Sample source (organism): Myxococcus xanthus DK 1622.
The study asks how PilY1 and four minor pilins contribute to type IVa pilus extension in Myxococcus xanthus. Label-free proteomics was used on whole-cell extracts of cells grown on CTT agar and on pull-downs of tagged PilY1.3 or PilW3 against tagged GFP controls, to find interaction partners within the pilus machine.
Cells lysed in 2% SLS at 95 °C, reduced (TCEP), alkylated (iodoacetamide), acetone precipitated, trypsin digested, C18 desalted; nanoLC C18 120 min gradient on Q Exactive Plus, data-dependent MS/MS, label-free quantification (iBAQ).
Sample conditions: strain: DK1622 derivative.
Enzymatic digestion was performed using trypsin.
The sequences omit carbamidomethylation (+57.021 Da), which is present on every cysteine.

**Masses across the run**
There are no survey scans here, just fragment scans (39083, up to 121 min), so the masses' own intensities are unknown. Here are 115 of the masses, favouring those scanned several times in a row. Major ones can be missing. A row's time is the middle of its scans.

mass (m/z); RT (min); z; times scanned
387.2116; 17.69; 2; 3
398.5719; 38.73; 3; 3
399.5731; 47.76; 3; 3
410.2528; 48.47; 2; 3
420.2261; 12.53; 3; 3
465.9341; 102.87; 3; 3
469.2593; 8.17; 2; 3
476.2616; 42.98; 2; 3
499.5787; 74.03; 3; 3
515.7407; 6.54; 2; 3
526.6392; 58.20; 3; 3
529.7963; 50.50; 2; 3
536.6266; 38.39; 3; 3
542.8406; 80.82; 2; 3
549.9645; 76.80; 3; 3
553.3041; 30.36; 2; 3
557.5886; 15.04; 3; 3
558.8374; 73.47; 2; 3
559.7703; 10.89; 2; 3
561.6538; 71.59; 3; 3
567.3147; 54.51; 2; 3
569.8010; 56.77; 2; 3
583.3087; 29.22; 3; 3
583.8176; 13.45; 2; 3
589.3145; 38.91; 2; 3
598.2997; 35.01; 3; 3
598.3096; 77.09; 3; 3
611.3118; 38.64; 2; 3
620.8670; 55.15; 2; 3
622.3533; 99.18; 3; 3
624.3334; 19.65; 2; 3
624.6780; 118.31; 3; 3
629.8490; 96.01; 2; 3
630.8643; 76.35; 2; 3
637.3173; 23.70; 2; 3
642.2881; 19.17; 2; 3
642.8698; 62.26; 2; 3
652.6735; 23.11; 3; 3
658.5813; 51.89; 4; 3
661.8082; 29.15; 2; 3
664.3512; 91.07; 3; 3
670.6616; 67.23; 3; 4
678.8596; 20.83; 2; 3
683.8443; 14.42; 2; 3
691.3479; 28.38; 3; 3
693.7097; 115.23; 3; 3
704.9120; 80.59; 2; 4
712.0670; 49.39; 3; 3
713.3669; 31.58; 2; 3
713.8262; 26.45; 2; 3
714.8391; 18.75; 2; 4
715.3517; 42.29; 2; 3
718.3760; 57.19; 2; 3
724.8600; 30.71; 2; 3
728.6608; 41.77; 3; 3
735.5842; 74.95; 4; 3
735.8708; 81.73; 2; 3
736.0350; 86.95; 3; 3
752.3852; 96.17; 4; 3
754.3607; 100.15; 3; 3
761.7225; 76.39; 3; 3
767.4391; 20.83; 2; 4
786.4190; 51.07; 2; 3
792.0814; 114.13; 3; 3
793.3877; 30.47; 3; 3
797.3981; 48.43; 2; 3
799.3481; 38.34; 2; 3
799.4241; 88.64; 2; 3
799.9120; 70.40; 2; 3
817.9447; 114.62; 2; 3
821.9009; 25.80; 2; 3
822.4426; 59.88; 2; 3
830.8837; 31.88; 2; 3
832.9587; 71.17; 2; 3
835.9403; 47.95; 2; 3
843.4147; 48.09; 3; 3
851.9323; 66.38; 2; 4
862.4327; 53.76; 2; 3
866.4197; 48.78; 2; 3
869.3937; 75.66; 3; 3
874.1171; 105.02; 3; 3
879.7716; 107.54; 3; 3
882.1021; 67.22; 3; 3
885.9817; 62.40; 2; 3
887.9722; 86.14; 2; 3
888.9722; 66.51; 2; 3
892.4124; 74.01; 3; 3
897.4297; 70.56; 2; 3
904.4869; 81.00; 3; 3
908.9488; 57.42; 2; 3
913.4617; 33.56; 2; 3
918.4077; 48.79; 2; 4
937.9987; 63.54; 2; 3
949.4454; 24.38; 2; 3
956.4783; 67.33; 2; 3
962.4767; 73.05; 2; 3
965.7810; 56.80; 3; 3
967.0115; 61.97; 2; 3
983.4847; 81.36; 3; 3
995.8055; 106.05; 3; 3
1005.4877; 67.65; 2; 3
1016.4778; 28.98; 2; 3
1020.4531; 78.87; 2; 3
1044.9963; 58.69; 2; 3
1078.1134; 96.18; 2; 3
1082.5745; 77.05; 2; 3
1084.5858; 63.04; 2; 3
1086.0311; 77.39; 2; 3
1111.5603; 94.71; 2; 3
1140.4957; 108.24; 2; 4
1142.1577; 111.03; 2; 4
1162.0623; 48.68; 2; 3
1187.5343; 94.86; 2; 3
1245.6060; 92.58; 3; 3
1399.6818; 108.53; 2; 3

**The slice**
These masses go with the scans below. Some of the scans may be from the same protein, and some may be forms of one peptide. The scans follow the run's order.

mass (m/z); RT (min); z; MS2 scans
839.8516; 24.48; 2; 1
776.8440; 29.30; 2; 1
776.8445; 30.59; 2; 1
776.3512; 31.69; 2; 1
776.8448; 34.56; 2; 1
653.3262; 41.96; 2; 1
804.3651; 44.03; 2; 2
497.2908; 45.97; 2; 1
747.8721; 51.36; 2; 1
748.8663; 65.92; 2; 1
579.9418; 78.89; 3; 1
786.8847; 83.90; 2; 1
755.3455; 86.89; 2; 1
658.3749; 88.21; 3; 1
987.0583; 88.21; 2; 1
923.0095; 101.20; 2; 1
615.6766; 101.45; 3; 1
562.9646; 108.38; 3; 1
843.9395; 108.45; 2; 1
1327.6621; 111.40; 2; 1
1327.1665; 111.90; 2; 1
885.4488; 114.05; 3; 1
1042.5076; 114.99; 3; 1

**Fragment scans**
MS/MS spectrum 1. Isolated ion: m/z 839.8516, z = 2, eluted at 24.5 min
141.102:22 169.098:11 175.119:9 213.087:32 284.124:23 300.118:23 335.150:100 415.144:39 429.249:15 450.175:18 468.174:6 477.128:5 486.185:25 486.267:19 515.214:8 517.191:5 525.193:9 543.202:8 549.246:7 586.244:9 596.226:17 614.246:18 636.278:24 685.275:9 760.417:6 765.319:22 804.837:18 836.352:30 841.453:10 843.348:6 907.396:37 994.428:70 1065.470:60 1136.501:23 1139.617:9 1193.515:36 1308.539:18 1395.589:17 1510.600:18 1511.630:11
Annotation: 175.119: y1, 335.150: y2, 450.175: y3, 549.246: y4, 636.278: y5, 765.319: y6, 836.352: y7, 907.396: y8, 994.428: y9, 1065.470: y10, 1136.501: y11, 1193.515: y12, 1308.539: y13, 1395.589: y14, 1510.600: y15, 169.098: b2, 284.124: b3, 486.185: b5, 543.202: b6, 614.246: b7, 685.275: b8, 843.348: b10, 468.174: b5-H2O, 525.193: b6-H2O, 596.226: b7-H2O, 141.102: a2, 586.244: a7, 213.087: int PD, 300.118: int PDS, 415.144: int PDSD
Ranking:
  APDSDGAASAAESVDCR	99%

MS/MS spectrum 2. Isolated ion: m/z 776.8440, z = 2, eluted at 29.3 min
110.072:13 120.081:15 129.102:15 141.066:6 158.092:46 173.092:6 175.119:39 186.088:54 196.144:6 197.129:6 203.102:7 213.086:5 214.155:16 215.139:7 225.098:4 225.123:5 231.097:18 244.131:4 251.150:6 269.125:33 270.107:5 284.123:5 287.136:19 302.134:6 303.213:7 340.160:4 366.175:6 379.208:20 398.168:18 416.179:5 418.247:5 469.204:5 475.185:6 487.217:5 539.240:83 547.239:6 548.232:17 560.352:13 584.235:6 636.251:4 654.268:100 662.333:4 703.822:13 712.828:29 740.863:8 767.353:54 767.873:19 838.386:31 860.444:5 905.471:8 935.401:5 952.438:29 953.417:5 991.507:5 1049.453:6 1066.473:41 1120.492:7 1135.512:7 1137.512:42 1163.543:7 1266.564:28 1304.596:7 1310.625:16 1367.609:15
Annotation: 175.119: y1, 379.208: y3, 539.240: y4, 654.268: y5, 767.353: y6, 838.386: y7, 952.438: y8, 1066.473: y9, 1137.512: y10, 1266.564: y11, 1367.609: y12, 186.088: b2, 287.136: b3, 416.179: b4, 487.217: b5, 935.401: y8-NH3, 1049.453: y9-NH3, 1120.492: y10-NH3, 269.125: b3-H2O, 270.107: b3-NH3, 398.168: b4-H2O, 469.204: b5-H2O, 584.235: b6-NH3, 158.092: a2, 173.092: int AT, 203.102: int TE-CO, 213.086: int TE-H2O, 231.097: int TE, 284.123: int ATE-H2O, 302.134: int ATE, 120.081: F immonium
Ranking:
  NATEANNAIN(deam)CGFR	99%

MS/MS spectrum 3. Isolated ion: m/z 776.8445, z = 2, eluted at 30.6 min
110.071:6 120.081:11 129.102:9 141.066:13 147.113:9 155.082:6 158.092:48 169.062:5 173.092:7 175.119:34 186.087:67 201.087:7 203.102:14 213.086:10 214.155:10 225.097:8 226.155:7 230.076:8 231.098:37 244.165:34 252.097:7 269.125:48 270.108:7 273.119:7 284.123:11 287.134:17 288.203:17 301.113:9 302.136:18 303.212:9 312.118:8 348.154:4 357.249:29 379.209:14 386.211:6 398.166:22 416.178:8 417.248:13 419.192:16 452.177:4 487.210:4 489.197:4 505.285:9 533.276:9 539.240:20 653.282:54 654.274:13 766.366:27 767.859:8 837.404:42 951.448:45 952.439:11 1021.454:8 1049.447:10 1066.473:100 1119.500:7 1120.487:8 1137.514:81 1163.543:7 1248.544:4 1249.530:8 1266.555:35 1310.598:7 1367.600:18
Same precursor as scan 2. A modification may sit on another residue here, which would move the fragments between the two sites. The peaks in common include scan 2's b5, y1, y3, y4, y9, y10, y11 and y12.
Annotation: 175.119: y1, 379.209: y3, 539.240: y4, 653.282: y5, 766.366: y6, 837.404: y7, 951.448: y8, 1066.473: y9, 1137.514: y10, 1266.555: y11, 1367.600: y12, 186.087: b2, 287.134: b3, 416.178: b4, 487.210: b5, 1049.447: y9-NH3, 1120.487: y10-NH3, 1248.544: y11-H2O, 1249.530: y11-NH3, 169.062: b2-NH3, 269.125: b3-H2O, 270.108: b3-NH3, 398.166: b4-H2O, 158.092: a2, 155.082: int AT-H2O, 173.092: int AT, 201.087: int EA, 203.102: int TE-CO, 213.086: int TE-H2O, 230.076: int N(deam)N, 231.098: int TE, 284.123: int ATE-H2O, 301.113: int AN(deam)N, 302.136: int ATE, 120.081: F immonium
Ranking:
  NATEAN(deam)NAINCGFR	80%
  NATEANN(deam)AINCGFR	15%

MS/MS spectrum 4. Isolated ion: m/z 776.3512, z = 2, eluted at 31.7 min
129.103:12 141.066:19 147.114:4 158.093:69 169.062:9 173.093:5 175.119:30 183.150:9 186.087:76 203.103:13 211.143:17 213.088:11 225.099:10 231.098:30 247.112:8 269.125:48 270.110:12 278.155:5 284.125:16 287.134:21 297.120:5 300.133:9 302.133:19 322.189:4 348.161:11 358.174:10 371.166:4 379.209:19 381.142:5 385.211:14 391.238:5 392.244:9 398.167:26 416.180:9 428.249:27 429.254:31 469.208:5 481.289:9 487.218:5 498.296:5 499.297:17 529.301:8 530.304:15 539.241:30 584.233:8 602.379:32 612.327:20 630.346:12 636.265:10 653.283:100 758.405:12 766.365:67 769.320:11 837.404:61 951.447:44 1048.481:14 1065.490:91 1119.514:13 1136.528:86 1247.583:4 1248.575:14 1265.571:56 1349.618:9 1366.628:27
Relative to scan 2, the neutral mass is about 0.99 Da lighter. The peaks in common include that scan's b2, b3, b4, b5, y1, y3 and y4. Moved by the same mass: that scan's y5 to 653.283, y6 to 766.365, y7 to 837.404, y8 to 951.447, y9 to 1065.490.
Annotation: 175.119: y1, 322.189: y2, 379.209: y3, 539.241: y4, 653.283: y5, 766.365: y6, 837.404: y7, 951.447: y8, 1065.490: y9, 1136.528: y10, 1265.571: y11, 1366.628: y12, 186.087: b2, 287.134: b3, 416.180: b4, 487.218: b5, 169.062: b2-NH3, 269.125: b3-H2O, 270.110: b3-NH3, 398.167: b4-H2O, 469.208: b5-H2O, 584.233: b6-NH3, 158.093: a2, 173.093: int AT, 203.103: int TE-CO, 213.088: int TE-H2O, 231.098: int TE, 284.125: int ATE-H2O, 300.133: int ANN, 302.133: int ATE, 371.166: int ANNA
Ranking:
  NATEANNAINCGFR	99%

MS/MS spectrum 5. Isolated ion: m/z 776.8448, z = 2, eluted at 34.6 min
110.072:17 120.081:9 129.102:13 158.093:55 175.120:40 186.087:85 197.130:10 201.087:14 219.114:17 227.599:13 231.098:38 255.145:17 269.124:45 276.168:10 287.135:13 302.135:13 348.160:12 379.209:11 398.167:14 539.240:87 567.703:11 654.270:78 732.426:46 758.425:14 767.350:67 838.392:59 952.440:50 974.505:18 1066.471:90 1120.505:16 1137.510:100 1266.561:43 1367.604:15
Same precursor as scan 2, but 5 min later. Recurring here: that scan's y5, y6, y7, y8, y9, y10, y11 and y12.
Annotation: 175.120: y1, 379.209: y3, 539.240: y4, 654.270: y5, 767.350: y6, 838.392: y7, 952.440: y8, 1066.471: y9, 1137.510: y10, 1266.561: y11, 1367.604: y12, 186.087: b2, 287.135: b3, 269.124: b3-H2O, 398.167: b4-H2O, 158.093: a2, 201.087: int EA, 231.098: int TE, 302.135: int ATE, 120.081: F immonium
Ranking:
  NATEANNAIN(deam)CGFR	99%

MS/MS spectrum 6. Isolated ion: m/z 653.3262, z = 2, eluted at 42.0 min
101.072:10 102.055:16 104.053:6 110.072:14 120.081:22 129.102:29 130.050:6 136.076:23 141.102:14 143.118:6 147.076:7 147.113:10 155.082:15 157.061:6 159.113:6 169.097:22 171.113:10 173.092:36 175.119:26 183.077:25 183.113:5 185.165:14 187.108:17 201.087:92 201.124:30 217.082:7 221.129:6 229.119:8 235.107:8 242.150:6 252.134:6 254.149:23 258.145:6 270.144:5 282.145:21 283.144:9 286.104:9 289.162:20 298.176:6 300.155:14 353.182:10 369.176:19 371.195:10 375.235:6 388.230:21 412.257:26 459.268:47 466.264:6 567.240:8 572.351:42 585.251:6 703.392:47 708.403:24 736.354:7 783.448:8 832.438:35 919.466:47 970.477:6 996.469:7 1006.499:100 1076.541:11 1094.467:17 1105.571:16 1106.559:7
Annotation: 175.119: y1, 289.162: y2, 388.230: y3, 459.268: y4, 572.351: y5, 703.392: y6, 832.438: y7, 919.466: y8, 1006.499: y9, 1105.571: y10, 201.087: b2, 300.155: b3, 183.077: b2-H2O, 282.145: b3-H2O, 369.176: b4-H2O, 585.251: b6-H2O, 102.055: a1, 173.092: a2, 143.118: int AV-CO, 159.113: int VS-CO, 169.097: int VS-H2O, 171.113: int AV, 187.108: int VS, 217.082: int SE, 258.145: int AVS, 104.053: M immonium
Ranking:
  EAVSSEMLAVNR	99%

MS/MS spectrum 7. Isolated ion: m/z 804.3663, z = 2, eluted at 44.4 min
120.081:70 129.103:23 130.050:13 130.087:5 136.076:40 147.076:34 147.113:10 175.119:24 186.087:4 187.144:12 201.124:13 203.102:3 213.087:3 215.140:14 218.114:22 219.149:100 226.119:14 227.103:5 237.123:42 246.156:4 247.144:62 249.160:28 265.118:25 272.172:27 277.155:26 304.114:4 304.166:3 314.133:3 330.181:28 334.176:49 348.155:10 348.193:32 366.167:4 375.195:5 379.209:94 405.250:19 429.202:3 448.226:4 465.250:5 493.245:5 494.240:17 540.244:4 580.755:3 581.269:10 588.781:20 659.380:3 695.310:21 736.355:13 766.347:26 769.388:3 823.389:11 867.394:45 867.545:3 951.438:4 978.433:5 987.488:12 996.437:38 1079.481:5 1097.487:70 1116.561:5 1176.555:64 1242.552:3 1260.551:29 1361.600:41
Annotation: 175.119: y1, 379.209: y3, 494.240: y4, 581.269: y5, 695.310: y6, 766.347: y7, 867.394: y8, 996.437: y9, 1097.487: y10, 1260.551: y11, 1361.600: y12, 247.144: b2, 348.193: b3, 978.433: y9-H2O, 1079.481: y10-H2O, 540.244: y10-H2O++, 330.181: b3-H2O, 493.245: b4-H2O, 219.149: a2, 186.087: int AN, 201.124: int VT, 237.123: int TY-CO, 265.118: int TY, 348.155: int TYT-H2O, 366.167: int TYT, 120.081: F immonium, 136.076: Y immonium
Ranking:
  FVTYTETANSN(deam)GFR	99%

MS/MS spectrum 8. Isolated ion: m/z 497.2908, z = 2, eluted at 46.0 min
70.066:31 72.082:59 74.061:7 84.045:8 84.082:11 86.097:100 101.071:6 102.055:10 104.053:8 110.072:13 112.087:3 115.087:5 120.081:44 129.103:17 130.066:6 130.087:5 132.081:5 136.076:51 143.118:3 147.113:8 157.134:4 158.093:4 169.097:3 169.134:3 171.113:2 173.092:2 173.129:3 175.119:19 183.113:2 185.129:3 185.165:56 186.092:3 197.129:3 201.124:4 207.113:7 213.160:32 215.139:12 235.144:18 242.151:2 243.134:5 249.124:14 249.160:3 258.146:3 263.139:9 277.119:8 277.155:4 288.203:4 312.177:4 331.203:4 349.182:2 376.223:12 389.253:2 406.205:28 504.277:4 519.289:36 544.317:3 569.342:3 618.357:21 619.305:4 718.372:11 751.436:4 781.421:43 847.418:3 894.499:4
Annotation: 175.119: y1, 349.182: y3, 406.205: y4, 519.289: y5, 618.357: y6, 781.421: y7, 894.499: y8, 213.160: b2, 376.223: b3, 158.093: y1-NH3, 185.165: a2, 143.118: int LG-CO, 171.113: int LG, 235.144: int YV-CO, 249.160: int LY-CO, 258.146: int LGS, 263.139: int YV, 277.155: int LY, 72.082: V immonium, 86.097: L/I immonium, 112.087: R-NH3 immonium, 136.076: Y immonium
Ranking:
  VLYVLGSSR	99%
Likely also present: FEVDDLTR/2 at m/z 497.75, with 277.119: b2, 389.253: y3, 504.277: y4, 619.305: y5, 718.372: y6, 847.418: y7

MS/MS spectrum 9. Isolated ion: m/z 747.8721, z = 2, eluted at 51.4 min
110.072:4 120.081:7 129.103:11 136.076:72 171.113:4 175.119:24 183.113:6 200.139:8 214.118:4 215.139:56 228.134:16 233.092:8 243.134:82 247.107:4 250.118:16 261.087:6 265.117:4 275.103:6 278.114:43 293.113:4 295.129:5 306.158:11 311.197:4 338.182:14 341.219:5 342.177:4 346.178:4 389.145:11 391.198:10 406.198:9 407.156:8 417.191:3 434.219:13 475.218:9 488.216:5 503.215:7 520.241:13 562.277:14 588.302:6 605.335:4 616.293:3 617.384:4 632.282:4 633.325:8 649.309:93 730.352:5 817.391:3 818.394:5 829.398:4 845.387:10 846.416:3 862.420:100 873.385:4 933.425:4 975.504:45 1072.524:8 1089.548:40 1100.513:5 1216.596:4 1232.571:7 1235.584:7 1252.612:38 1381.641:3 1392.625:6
Annotation: 175.119: y1, 306.158: y2, 434.219: y3, 562.277: y4, 649.309: y5, 862.420: y7, 975.504: y8, 1089.548: y9, 1252.612: y10, 243.134: b2, 406.198: b3, 520.241: b4, 633.325: b5, 417.191: y3-NH3, 632.282: y5-NH3, 845.387: y7-NH3, 1072.524: y9-NH3, 1235.584: y10-NH3, 503.215: b4-NH3, 616.293: b5-NH3, 215.139: a2, 200.139: int NL-CO, 214.118: int NV, 228.134: int NL, 250.118: int YN-CO, 265.117: int EY-CO, 275.103: int EY-H2O, 278.114: int YN, 293.113: int EY, 342.177: int NLN, 389.145: int EYN-H2O, 391.198: int YNL, 407.156: int EYN, 136.076: Y immonium
Ranking:
  LEYNLNVSQQMR	99%

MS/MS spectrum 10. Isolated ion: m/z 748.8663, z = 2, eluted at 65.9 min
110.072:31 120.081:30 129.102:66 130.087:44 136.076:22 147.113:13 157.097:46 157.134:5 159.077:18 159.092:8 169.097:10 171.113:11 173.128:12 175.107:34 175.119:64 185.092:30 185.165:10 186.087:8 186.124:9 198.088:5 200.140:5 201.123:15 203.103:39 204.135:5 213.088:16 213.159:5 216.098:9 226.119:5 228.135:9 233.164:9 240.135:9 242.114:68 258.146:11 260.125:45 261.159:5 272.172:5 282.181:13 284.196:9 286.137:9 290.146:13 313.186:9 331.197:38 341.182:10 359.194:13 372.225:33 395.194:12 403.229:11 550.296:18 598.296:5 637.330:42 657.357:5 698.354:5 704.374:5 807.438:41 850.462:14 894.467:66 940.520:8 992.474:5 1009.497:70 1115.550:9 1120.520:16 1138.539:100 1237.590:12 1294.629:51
Annotation: 175.119: y1, 290.146: y2, 403.229: y3, 550.296: y4, 637.330: y5, 807.438: y7, 894.467: y8, 1009.497: y9, 1138.539: y10, 1294.629: y12, 203.103: b2, 260.125: b3, 359.194: b4, 992.474: y9-NH3, 1120.520: y10-H2O, 185.092: b2-H2O, 242.114: b3-H2O, 341.182: b4-H2O, 175.107: a2, 331.197: a4, 129.102: int GV-CO, 157.097: int GV, 159.077: int TG, 171.113: int GL, 173.128: int LS-CO, 201.123: int LS, 233.164: int FL-CO, 240.135: int TGV-H2O, 258.146: int TGV, 261.159: int FL, 286.137: int GVE, 120.081: F immonium
Ranking:
  TTGVEDSGLSFLDR	99%

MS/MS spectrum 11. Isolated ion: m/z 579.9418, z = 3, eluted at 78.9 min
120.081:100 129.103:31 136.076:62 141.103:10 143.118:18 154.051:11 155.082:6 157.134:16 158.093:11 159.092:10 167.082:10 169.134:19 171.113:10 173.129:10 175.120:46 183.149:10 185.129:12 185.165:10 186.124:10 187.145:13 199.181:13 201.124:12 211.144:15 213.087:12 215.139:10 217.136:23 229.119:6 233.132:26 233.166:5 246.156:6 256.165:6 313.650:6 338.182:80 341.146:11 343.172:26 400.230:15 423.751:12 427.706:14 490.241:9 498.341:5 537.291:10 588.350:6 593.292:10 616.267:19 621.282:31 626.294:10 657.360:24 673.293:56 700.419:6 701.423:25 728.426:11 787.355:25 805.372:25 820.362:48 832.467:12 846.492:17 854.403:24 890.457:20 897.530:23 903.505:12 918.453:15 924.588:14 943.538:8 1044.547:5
Annotation: 175.120: y1, 338.182: y2, 616.267: y4, 673.293: y5, 820.362: y6, 343.172: b3, 490.241: b4, 621.282: b5, 805.372: b7, 918.453: b8, 158.093: y1-NH3, 787.355: b7-H2O, 890.457: a8, 173.129: int SI-CO, 201.124: int SI, 120.081: F immonium, 136.076: Y immonium
Ranking:
  ARN(deam)FMPSIFGYDYR	98%

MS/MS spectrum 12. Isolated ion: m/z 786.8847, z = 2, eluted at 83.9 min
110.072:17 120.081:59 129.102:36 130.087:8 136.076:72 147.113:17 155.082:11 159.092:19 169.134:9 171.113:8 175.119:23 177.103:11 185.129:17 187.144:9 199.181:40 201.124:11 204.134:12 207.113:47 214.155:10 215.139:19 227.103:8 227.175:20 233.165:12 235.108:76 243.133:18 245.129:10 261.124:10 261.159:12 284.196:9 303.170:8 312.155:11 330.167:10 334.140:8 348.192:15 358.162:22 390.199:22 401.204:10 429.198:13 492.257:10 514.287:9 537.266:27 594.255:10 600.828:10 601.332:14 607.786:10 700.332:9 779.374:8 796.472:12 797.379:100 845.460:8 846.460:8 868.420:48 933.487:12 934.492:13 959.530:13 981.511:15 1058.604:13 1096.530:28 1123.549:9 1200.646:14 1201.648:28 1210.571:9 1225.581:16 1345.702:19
Annotation: 147.113: y1, 204.134: y2, 390.199: y4, 537.266: y5, 700.332: y6, 797.379: y7, 868.420: y8, 981.511: y9, 1096.530: y10, 1225.581: y11, 235.108: b2, 348.192: b3, 129.102: y1-H2O, 130.087: y1-NH3, 779.374: y7-H2O, 207.113: a2, 185.129: int AL, 215.139: int LE-CO, 243.133: int LE, 261.124: int PY, 334.140: int FGE, 358.162: int LED, 429.198: int ALED, 594.255: int PYFGE, 120.081: F immonium, 136.076: Y immonium
Ranking:
  YALEDLAPYFGEGK	99%

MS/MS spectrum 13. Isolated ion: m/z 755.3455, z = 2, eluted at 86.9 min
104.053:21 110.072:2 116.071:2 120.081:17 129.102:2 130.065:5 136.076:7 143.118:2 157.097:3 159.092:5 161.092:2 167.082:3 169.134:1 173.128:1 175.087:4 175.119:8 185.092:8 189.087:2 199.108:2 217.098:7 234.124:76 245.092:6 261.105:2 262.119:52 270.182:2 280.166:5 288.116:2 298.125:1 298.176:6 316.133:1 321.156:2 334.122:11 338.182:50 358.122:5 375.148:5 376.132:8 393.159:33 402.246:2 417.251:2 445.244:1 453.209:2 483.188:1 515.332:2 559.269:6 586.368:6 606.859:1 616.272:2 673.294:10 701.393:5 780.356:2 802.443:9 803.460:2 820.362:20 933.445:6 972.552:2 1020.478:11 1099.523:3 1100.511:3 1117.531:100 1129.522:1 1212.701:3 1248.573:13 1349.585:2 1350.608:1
Against scan 11, the neutral mass is about 228.13 Da lighter. The peaks in common include scan 11's y1, y2, y4, y5 and y6. Shifted by that mass: that scan's b4 to 262.119 (b2 here), b5 to 393.159 (b3 here).
Annotation: 175.119: y1, 338.182: y2, 453.209: y3, 616.272: y4, 673.294: y5, 820.362: y6, 933.445: y7, 1020.478: y8, 1117.531: y9, 559.269: y9++, 1248.573: y10, 262.119: b2, 393.159: b3, 321.156: y2-NH3, 1099.523: y9-H2O, 1100.511: y9-NH3, 245.092: b2-NH3, 375.148: b3-H2O, 376.132: b3-NH3, 234.124: a2, 157.097: int PS-CO, 167.082: int PS-H2O, 185.092: int PS, 280.166: int PSI-H2O, 298.176: int PSI, 316.133: int MPS, 445.244: int PSIF, 483.188: int FGYD, 104.053: M immonium, 120.081: F immonium, 136.076: Y immonium
Ranking:
  NFMPSIFGYDYR	99%
Likely also present: STWNFHLGGEYGITDALQVR/3 at m/z 755.38, with 189.087: b2, 402.246: y3, 515.332: y4, 586.368: y5, 701.393: y6, 802.443: y7, 972.552: y9, 1349.585: b12

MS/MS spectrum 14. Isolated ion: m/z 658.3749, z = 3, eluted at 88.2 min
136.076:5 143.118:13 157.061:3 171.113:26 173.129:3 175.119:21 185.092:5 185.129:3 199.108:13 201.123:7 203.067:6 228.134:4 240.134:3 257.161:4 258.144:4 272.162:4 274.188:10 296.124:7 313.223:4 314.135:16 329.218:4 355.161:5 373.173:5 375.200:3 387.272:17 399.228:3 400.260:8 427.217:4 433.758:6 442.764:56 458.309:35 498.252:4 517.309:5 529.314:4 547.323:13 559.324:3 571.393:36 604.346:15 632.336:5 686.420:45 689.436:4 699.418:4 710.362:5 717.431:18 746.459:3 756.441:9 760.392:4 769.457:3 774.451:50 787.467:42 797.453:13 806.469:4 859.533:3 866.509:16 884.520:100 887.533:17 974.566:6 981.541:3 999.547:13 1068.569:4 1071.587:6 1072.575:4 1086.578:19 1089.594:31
Annotation: 175.119: y1, 274.188: y2, 387.272: y3, 458.309: y4, 571.393: y5, 686.420: y6, 787.467: y7, 884.520: y8, 442.764: y8++, 999.547: y9, 1086.578: y10, 329.218: b3, 400.260: b4, 547.323: b5, 604.346: b6, 717.431: b7, 774.451: b8, 887.533: b9, 974.566: b10, 1089.594: b11, 257.161: y2-NH3, 769.457: y7-H2O, 866.509: y8-H2O, 433.758: y8-H2O++, 981.541: y9-H2O, 1068.569: y10-H2O, 199.108: b2-NH3, 529.314: b5-H2O, 699.418: b7-H2O, 756.441: b8-H2O, 1071.587: b11-H2O, 1072.575: b11-NH3, 689.436: a7, 746.459: a8, 143.118: int GL-CO, 171.113: int GL, 173.129: int SL-CO, 185.129: int LA, 201.123: int SL, 203.067: int SD, 228.134: int GLG, 240.134: int GLS-H2O, 258.144: int GLS, 272.162: int SLA, 296.124: int DPT-H2O, 314.135: int DPT, 373.173: int GLSD, 375.200: int FGLG, 427.217: int PTDL, 498.252: int PTDLA
Ranking:
  KSLAFGLGLSDPTDLAIVR	99%

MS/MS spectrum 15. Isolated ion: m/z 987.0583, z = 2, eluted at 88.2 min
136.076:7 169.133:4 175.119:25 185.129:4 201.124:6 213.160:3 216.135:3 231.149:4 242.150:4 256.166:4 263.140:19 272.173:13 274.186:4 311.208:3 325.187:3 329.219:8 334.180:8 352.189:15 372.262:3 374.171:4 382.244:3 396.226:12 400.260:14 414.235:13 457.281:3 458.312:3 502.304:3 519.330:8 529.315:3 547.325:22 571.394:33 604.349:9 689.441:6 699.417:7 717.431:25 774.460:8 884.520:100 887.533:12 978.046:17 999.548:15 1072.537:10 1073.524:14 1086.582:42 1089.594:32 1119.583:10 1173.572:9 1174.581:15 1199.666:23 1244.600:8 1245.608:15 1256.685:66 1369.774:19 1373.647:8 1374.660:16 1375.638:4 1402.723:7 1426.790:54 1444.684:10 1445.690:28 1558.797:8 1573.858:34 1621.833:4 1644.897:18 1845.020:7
Same neutral mass as scan 14, at another charge and at about the same time. Recurring here: scan 14's b11, y1, y2, y4, y5, y8, y9 and y10.
Annotation: 175.119: y1, 274.186: y2, 458.312: y4, 571.394: y5, 884.520: y8, 999.548: y9, 1086.582: y10, 1199.666: y11, 1256.685: y12, 1369.774: y13, 1426.790: y14, 1573.858: y15, 1644.897: y16, 1845.020: y18, 216.135: b2, 329.219: b3, 400.260: b4, 547.325: b5, 604.349: b6, 717.431: b7, 887.533: b9, 1089.594: b11, 1402.723: b14, 311.208: b3-H2O, 382.244: b4-H2O, 529.315: b5-H2O, 699.417: b7-H2O, 372.262: a4, 519.330: a5, 978.046: prec-H2O++, 185.129: int LA, 201.124: int SL, 213.160: int IV
Ranking:
  KSLAFGLGLSDPTDLAIVR	99%

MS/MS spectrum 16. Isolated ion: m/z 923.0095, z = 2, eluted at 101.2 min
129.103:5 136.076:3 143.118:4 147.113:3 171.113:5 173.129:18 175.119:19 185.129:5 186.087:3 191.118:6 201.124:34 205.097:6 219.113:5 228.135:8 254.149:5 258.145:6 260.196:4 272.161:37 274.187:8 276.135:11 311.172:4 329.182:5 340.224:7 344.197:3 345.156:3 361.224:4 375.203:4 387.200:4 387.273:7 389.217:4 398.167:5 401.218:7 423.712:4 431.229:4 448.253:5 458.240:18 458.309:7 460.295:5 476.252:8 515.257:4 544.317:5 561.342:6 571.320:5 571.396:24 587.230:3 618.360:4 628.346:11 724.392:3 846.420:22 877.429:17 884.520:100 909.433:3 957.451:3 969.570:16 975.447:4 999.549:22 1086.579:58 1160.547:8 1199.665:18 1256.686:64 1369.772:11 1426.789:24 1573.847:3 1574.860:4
Relative to scan 15, this peptide measures about 128.10 Da lighter. Shared peaks include that scan's y8, y9, y10, y11, y12, y13, y14 and y15. Shifted by that mass: that scan's b3 to 201.124 (b2 here), b4 to 272.161 (b3 here), b6 to 476.252 (b5 here).
Annotation: 175.119: y1, 274.187: y2, 387.273: y3, 458.309: y4, 571.396: y5, 884.520: y8, 999.549: y9, 1086.579: y10, 1199.665: y11, 1256.686: y12, 1369.772: y13, 1426.789: y14, 1573.847: y15, 201.124: b2, 272.161: b3, 476.252: b5, 254.149: b3-H2O, 401.218: b4-H2O, 458.240: b5-H2O, 571.320: b6-H2O, 628.346: b7-H2O, 173.129: a2, 448.253: a5, 143.118: int GL-CO, 171.113: int GL, 185.129: int LA, 191.118: int AF-CO, 205.097: int FG, 219.113: int AF, 228.135: int GLG, 258.145: int GLS, 276.135: int AFG, 375.203: int FGLG, 389.217: int LAFG, 1574.860: y15 iso1
Ranking:
  SLAFGLGLSDPTDLAIVR	99%

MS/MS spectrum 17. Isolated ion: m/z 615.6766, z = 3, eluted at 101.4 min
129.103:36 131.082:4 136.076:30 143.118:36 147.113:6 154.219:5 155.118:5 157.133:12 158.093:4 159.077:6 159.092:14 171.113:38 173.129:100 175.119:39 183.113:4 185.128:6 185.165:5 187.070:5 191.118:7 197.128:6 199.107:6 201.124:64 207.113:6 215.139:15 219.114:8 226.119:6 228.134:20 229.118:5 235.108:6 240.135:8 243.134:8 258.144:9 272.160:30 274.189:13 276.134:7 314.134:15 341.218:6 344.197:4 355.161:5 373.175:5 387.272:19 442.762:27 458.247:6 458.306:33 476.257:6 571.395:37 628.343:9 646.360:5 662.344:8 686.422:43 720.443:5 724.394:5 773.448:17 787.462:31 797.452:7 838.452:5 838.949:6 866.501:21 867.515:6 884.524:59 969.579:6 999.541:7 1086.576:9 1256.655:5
The same neutral mass as scan 16, in a different charge state and at about the same time. The peaks in common include scan 16's y1, y2, y3, y4, y5, y8, y9 and y10.
Annotation: 175.119: y1, 274.189: y2, 387.272: y3, 458.306: y4, 571.395: y5, 686.422: y6, 787.462: y7, 884.524: y8, 442.762: y8++, 999.541: y9, 1086.576: y10, 201.124: b2, 272.160: b3, 476.257: b5, 646.360: b7, 158.093: y1-NH3, 866.501: y8-H2O, 183.113: b2-H2O, 458.247: b5-H2O, 628.343: b7-H2O, 173.129: a2, 143.118: int GL-CO, 157.133: int LA-CO, 171.113: int GL, 185.128: int LA, 191.118: int AF-CO, 199.107: int PT, 219.114: int AF, 228.134: int GLG, 229.118: int DL, 240.135: int GLS-H2O, 258.144: int GLS, 276.134: int AFG, 314.134: int DPT, 341.218: int GLGL, 373.175: int GLSD
Ranking:
  SLAFGLGLSDPTDLAIVR	99%

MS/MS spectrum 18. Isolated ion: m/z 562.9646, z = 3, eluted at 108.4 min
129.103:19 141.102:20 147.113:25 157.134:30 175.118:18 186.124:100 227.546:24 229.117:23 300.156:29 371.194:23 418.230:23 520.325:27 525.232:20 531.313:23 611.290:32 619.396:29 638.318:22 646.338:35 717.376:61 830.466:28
Annotation: 147.113: y1, 418.230: y4, 531.313: y5, 646.338: y6, 717.376: y7, 830.466: y8, 129.103: y1-H2O, 525.232: b6-NH3, 638.318: b7-NH3, 186.124: a2, 229.117: int DI, 300.156: int IAD, 371.194: int AIAD
Ranking:
  NVGAEALMAIADIAAEK	90%

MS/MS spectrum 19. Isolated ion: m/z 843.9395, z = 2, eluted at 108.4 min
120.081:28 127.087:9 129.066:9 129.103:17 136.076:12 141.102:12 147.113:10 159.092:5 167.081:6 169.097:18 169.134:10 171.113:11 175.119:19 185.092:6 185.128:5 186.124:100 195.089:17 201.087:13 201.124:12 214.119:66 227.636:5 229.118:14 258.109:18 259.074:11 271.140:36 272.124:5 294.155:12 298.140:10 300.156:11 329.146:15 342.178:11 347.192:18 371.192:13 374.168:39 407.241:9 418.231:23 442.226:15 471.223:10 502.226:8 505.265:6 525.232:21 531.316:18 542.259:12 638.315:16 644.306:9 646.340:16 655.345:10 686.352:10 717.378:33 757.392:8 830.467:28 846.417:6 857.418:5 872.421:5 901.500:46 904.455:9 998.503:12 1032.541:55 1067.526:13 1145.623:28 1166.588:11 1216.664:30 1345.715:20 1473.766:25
The same neutral mass as scan 18, at another charge and at about the same time. Shared peaks include scan 18's y1, y4, y5, y6, y7 and y8.
Annotation: 147.113: y1, 347.192: y3, 418.231: y4, 531.316: y5, 646.340: y6, 717.378: y7, 830.467: y8, 901.500: y9, 1032.541: y10, 1145.623: y11, 1216.664: y12, 1345.715: y13, 1473.766: y15, 214.119: b2, 271.140: b3, 342.178: b4, 471.223: b5, 542.259: b6, 655.345: b7, 857.418: b9, 129.103: y1-H2O, 525.232: b6-NH3, 638.315: b7-NH3, 186.124: a2, 129.066: int GA, 185.128: int AL, 201.087: int AE, 201.124: int DI-CO, 229.118: int DI, 258.109: int GAE, 272.124: int AEA, 300.156: int IAD, 329.146: int GAEA, 371.192: int AIAD
Ranking:
  NVGAEALMAIADIAAEK	99%

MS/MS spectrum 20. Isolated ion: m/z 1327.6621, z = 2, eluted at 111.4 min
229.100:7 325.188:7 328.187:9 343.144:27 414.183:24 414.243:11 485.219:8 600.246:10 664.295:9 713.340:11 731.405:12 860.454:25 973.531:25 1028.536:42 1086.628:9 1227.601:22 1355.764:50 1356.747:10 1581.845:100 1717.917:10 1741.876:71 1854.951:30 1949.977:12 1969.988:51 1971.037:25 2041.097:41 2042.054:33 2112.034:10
Annotation: 731.405: y6, 860.454: y7, 973.531: y8, 1355.764: y12, 1581.845: y14, 1741.876: y15, 1854.951: y16, 1969.988: y17, 1227.601: y22++, 229.100: int PM, 343.144: int PMN, 414.183: int PMNA, 485.219: int PMNAA, 600.246: int PMNAAN(deam)
Ranking:
  VTPMNAAN(deam)LCPEPTALIESLNELR	85%
  VTPMN(deam)AANLCPEPTALIESLNELR	5%

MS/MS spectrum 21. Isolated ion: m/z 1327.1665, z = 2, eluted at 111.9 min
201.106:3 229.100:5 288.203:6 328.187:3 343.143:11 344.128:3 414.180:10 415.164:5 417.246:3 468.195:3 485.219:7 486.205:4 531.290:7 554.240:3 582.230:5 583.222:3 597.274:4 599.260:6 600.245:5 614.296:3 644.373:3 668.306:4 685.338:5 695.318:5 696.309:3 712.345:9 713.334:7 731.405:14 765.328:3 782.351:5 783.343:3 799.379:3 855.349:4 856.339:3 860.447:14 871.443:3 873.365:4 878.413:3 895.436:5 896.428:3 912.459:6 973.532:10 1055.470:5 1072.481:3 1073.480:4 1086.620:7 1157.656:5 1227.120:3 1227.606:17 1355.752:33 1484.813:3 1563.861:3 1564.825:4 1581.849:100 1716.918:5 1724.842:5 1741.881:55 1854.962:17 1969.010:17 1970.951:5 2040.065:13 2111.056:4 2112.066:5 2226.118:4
Against scan 20, the neutral mass is about 0.99 Da lighter. Recurring here: that scan's y6, y7, y8, y12, y14, y15 and y16. Moved by the same mass, divided by the ion's charge: that scan's y17 to 1969.010, y22++ to 1227.120.
Annotation: 288.203: y2, 417.246: y3, 531.290: y4, 644.373: y5, 731.405: y6, 860.447: y7, 973.532: y8, 1086.620: y9, 1157.656: y10, 1355.752: y12, 1484.813: y13, 1581.849: y14, 1741.881: y15, 871.443: y15++, 1854.962: y16, 1969.010: y17, 2040.065: y18, 1227.120: y22++, 614.296: b6, 685.338: b7, 799.379: b8, 912.459: b9, 1072.481: b10, 1564.825: y14-NH3, 1724.842: y15-NH3, 597.274: b6-NH3, 668.306: b7-NH3, 782.351: b8-NH3, 895.436: b9-NH3, 1055.470: b10-NH3, 201.106: int PM-CO, 229.100: int PM, 343.143: int PMN, 414.180: int PMNA, 485.219: int NLCP, 599.260: int PMNAAN, 1073.480: b10 iso1
Ranking:
  VTPMNAANLCPEPTALIESLNELR	99%

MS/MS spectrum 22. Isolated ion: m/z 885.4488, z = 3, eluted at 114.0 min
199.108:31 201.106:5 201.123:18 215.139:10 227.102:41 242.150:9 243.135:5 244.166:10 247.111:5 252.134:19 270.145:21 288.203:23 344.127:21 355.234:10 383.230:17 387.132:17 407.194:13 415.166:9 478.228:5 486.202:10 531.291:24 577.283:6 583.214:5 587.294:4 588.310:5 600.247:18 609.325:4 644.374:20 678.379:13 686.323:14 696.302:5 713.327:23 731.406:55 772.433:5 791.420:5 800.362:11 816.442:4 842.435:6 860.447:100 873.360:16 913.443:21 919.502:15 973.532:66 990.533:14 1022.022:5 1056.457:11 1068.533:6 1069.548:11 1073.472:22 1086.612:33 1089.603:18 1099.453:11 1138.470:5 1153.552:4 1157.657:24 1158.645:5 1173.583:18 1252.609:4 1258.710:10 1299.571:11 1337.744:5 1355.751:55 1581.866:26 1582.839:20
Same neutral mass as scan 20, in a different charge state, but 3 min later. A modification may sit on another residue here, which would move the fragments between the two sites. The peaks in common include that scan's y6, y7, y8, y12 and y14.
Annotation: 288.203: y2, 531.291: y4, 644.374: y5, 731.406: y6, 860.447: y7, 973.532: y8, 1086.612: y9, 1157.657: y10, 1258.710: y11, 1355.751: y12, 678.379: y12++, 1581.866: y14, 791.420: y14++, 201.123: b2, 686.323: b7, 800.362: b8, 913.443: b9, 1073.472: b10, 1299.571: b12, 842.435: y7-H2O, 1337.744: y12-H2O, 1056.457: b10-NH3, 199.108: int TP, 215.139: int IE-CO, 227.102: int PE, 243.135: int IE, 252.134: int PTA-H2O, 270.145: int PTA, 344.127: int PMN(deam), 383.230: int PTAL, 387.132: int CPE, 415.166: int PMN(deam)A, 486.202: int PMN(deam)AA, 600.247: int PMN(deam)AAN, 609.325: int PEPTAL
Ranking:
  VTPMN(deam)AANLCPEPTALIESLNELR	80%
  VTPMNAAN(deam)LCPEPTALIESLNELR	10%

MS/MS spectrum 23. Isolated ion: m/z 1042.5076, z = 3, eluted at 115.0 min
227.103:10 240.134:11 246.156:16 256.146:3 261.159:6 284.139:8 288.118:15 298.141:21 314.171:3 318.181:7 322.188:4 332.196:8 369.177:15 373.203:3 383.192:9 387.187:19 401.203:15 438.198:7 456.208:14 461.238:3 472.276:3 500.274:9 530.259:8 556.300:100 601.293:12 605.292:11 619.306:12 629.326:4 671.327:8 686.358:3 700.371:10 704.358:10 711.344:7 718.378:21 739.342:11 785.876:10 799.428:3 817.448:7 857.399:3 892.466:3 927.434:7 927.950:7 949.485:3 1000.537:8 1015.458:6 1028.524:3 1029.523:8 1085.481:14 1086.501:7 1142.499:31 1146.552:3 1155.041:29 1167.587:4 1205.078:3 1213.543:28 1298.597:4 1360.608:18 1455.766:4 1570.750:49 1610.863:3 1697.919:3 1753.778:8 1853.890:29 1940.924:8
Annotation: 322.188: y2, 556.300: y4, 671.327: y5, 857.399: y7, 1085.481: y9, 1142.499: y10, 1213.543: y11, 1360.608: y12, 1570.750: y14, 785.876: y14++, 1853.890: y16, 927.434: y16++, 1940.924: y17, 1155.041: y21++, 387.187: b4, 500.274: b5, 718.378: b7, 817.448: b8, 1146.552: y21-NH3++, 240.134: b3-H2O, 369.177: b4-H2O, 629.326: b6-H2O, 700.371: b7-H2O, 799.428: b8-H2O, 1167.587: b12-H2O, 472.276: a5, 227.103: int PE, 256.146: int PW-CO, 261.159: int IF, 284.139: int PW, 288.118: int SAE, 298.141: int PEA, 314.171: int AEI, 318.181: int FAV, 332.196: int IFA, 401.203: int SAEI, 456.208: int PEAAS, 461.238: int AEIF
Ranking:
  VSAEIFAVPEAASPWPLFAGPMGEDPHFR	99%

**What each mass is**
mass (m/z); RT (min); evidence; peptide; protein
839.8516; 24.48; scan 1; APDSDGAASAAESVDCR; Aminotransferase, class V (Q1D215)
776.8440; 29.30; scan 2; NATEANNAIN(deam)CGFR; Aminotransferase, class V (Q1D215)
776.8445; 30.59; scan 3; NATEAN(deam)NAINCGFR (site uncertain); Aminotransferase, class V (Q1D215)
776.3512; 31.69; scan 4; NATEANNAINCGFR; Aminotransferase, class V (Q1D215)
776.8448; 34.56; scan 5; NATEANNAIN(deam)CGFR; Aminotransferase, class V (Q1D215)
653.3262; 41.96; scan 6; EAVSSEMLAVNR; Transglycosylase SLT domain protein (Q1D731)
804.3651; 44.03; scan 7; FVTYTETANSN(deam)GFR; Aminotransferase, class V (Q1D215)
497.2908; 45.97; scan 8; VLYVLGSSR; Transglycosylase SLT domain protein (Q1D731)
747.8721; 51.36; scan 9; LEYNLNVSQQMR; Aminotransferase, class V (Q1D215)
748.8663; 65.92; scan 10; TTGVEDSGLSFLDR; Transglycosylase SLT domain protein (Q1D731)
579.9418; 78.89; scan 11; ARN(deam)FMPSIFGYDYR; Aminotransferase, class V (Q1D215)
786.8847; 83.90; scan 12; YALEDLAPYFGEGK; Transglycosylase SLT domain protein (Q1D731)
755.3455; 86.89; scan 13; NFMPSIFGYDYR; Aminotransferase, class V (Q1D215)
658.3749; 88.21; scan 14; KSLAFGLGLSDPTDLAIVR; Aminotransferase, class V (Q1D215)
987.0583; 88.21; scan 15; KSLAFGLGLSDPTDLAIVR; Aminotransferase, class V (Q1D215)
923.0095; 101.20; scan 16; SLAFGLGLSDPTDLAIVR; Aminotransferase, class V (Q1D215)
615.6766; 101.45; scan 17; SLAFGLGLSDPTDLAIVR; Aminotransferase, class V (Q1D215)
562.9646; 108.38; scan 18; NVGAEALMAIADIAAEK; Transglycosylase SLT domain protein (Q1D731)
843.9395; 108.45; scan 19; NVGAEALMAIADIAAEK; Transglycosylase SLT domain protein (Q1D731)
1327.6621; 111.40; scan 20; VTPMNAAN(deam)LCPEPTALIESLNELR (site uncertain); Aminotransferase, class V (Q1D215)
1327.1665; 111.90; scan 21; VTPMNAANLCPEPTALIESLNELR; Aminotransferase, class V (Q1D215)
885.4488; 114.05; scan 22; VTPMN(deam)AANLCPEPTALIESLNELR (site uncertain); Aminotransferase, class V (Q1D215)
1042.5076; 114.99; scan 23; VSAEIFAVPEAASPWPLFAGPMGEDPHFR; Transglycosylase SLT domain protein (Q1D731)

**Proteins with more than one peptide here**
- Scans 1, 2, 3, 4, 5, 7, 9, 11, 13, 14, 15, 16, 17, 20, 21 and 22: 9 peptides of Aminotransferase, class V (MXAN_5155, Q1D215). These scans cover residues 4-20, 81-116, 131-163, 230-243 and 312-325 of its 470 residues.
- Scans 6, 8, 10, 12, 18, 19 and 23: 6 peptides of Transglycosylase SLT domain protein (MXAN_3344, Q1D731). These scans cover residues 92-105, 238-254, 368-376, 451-464, 533-561 and 573-584 of its 801 residues.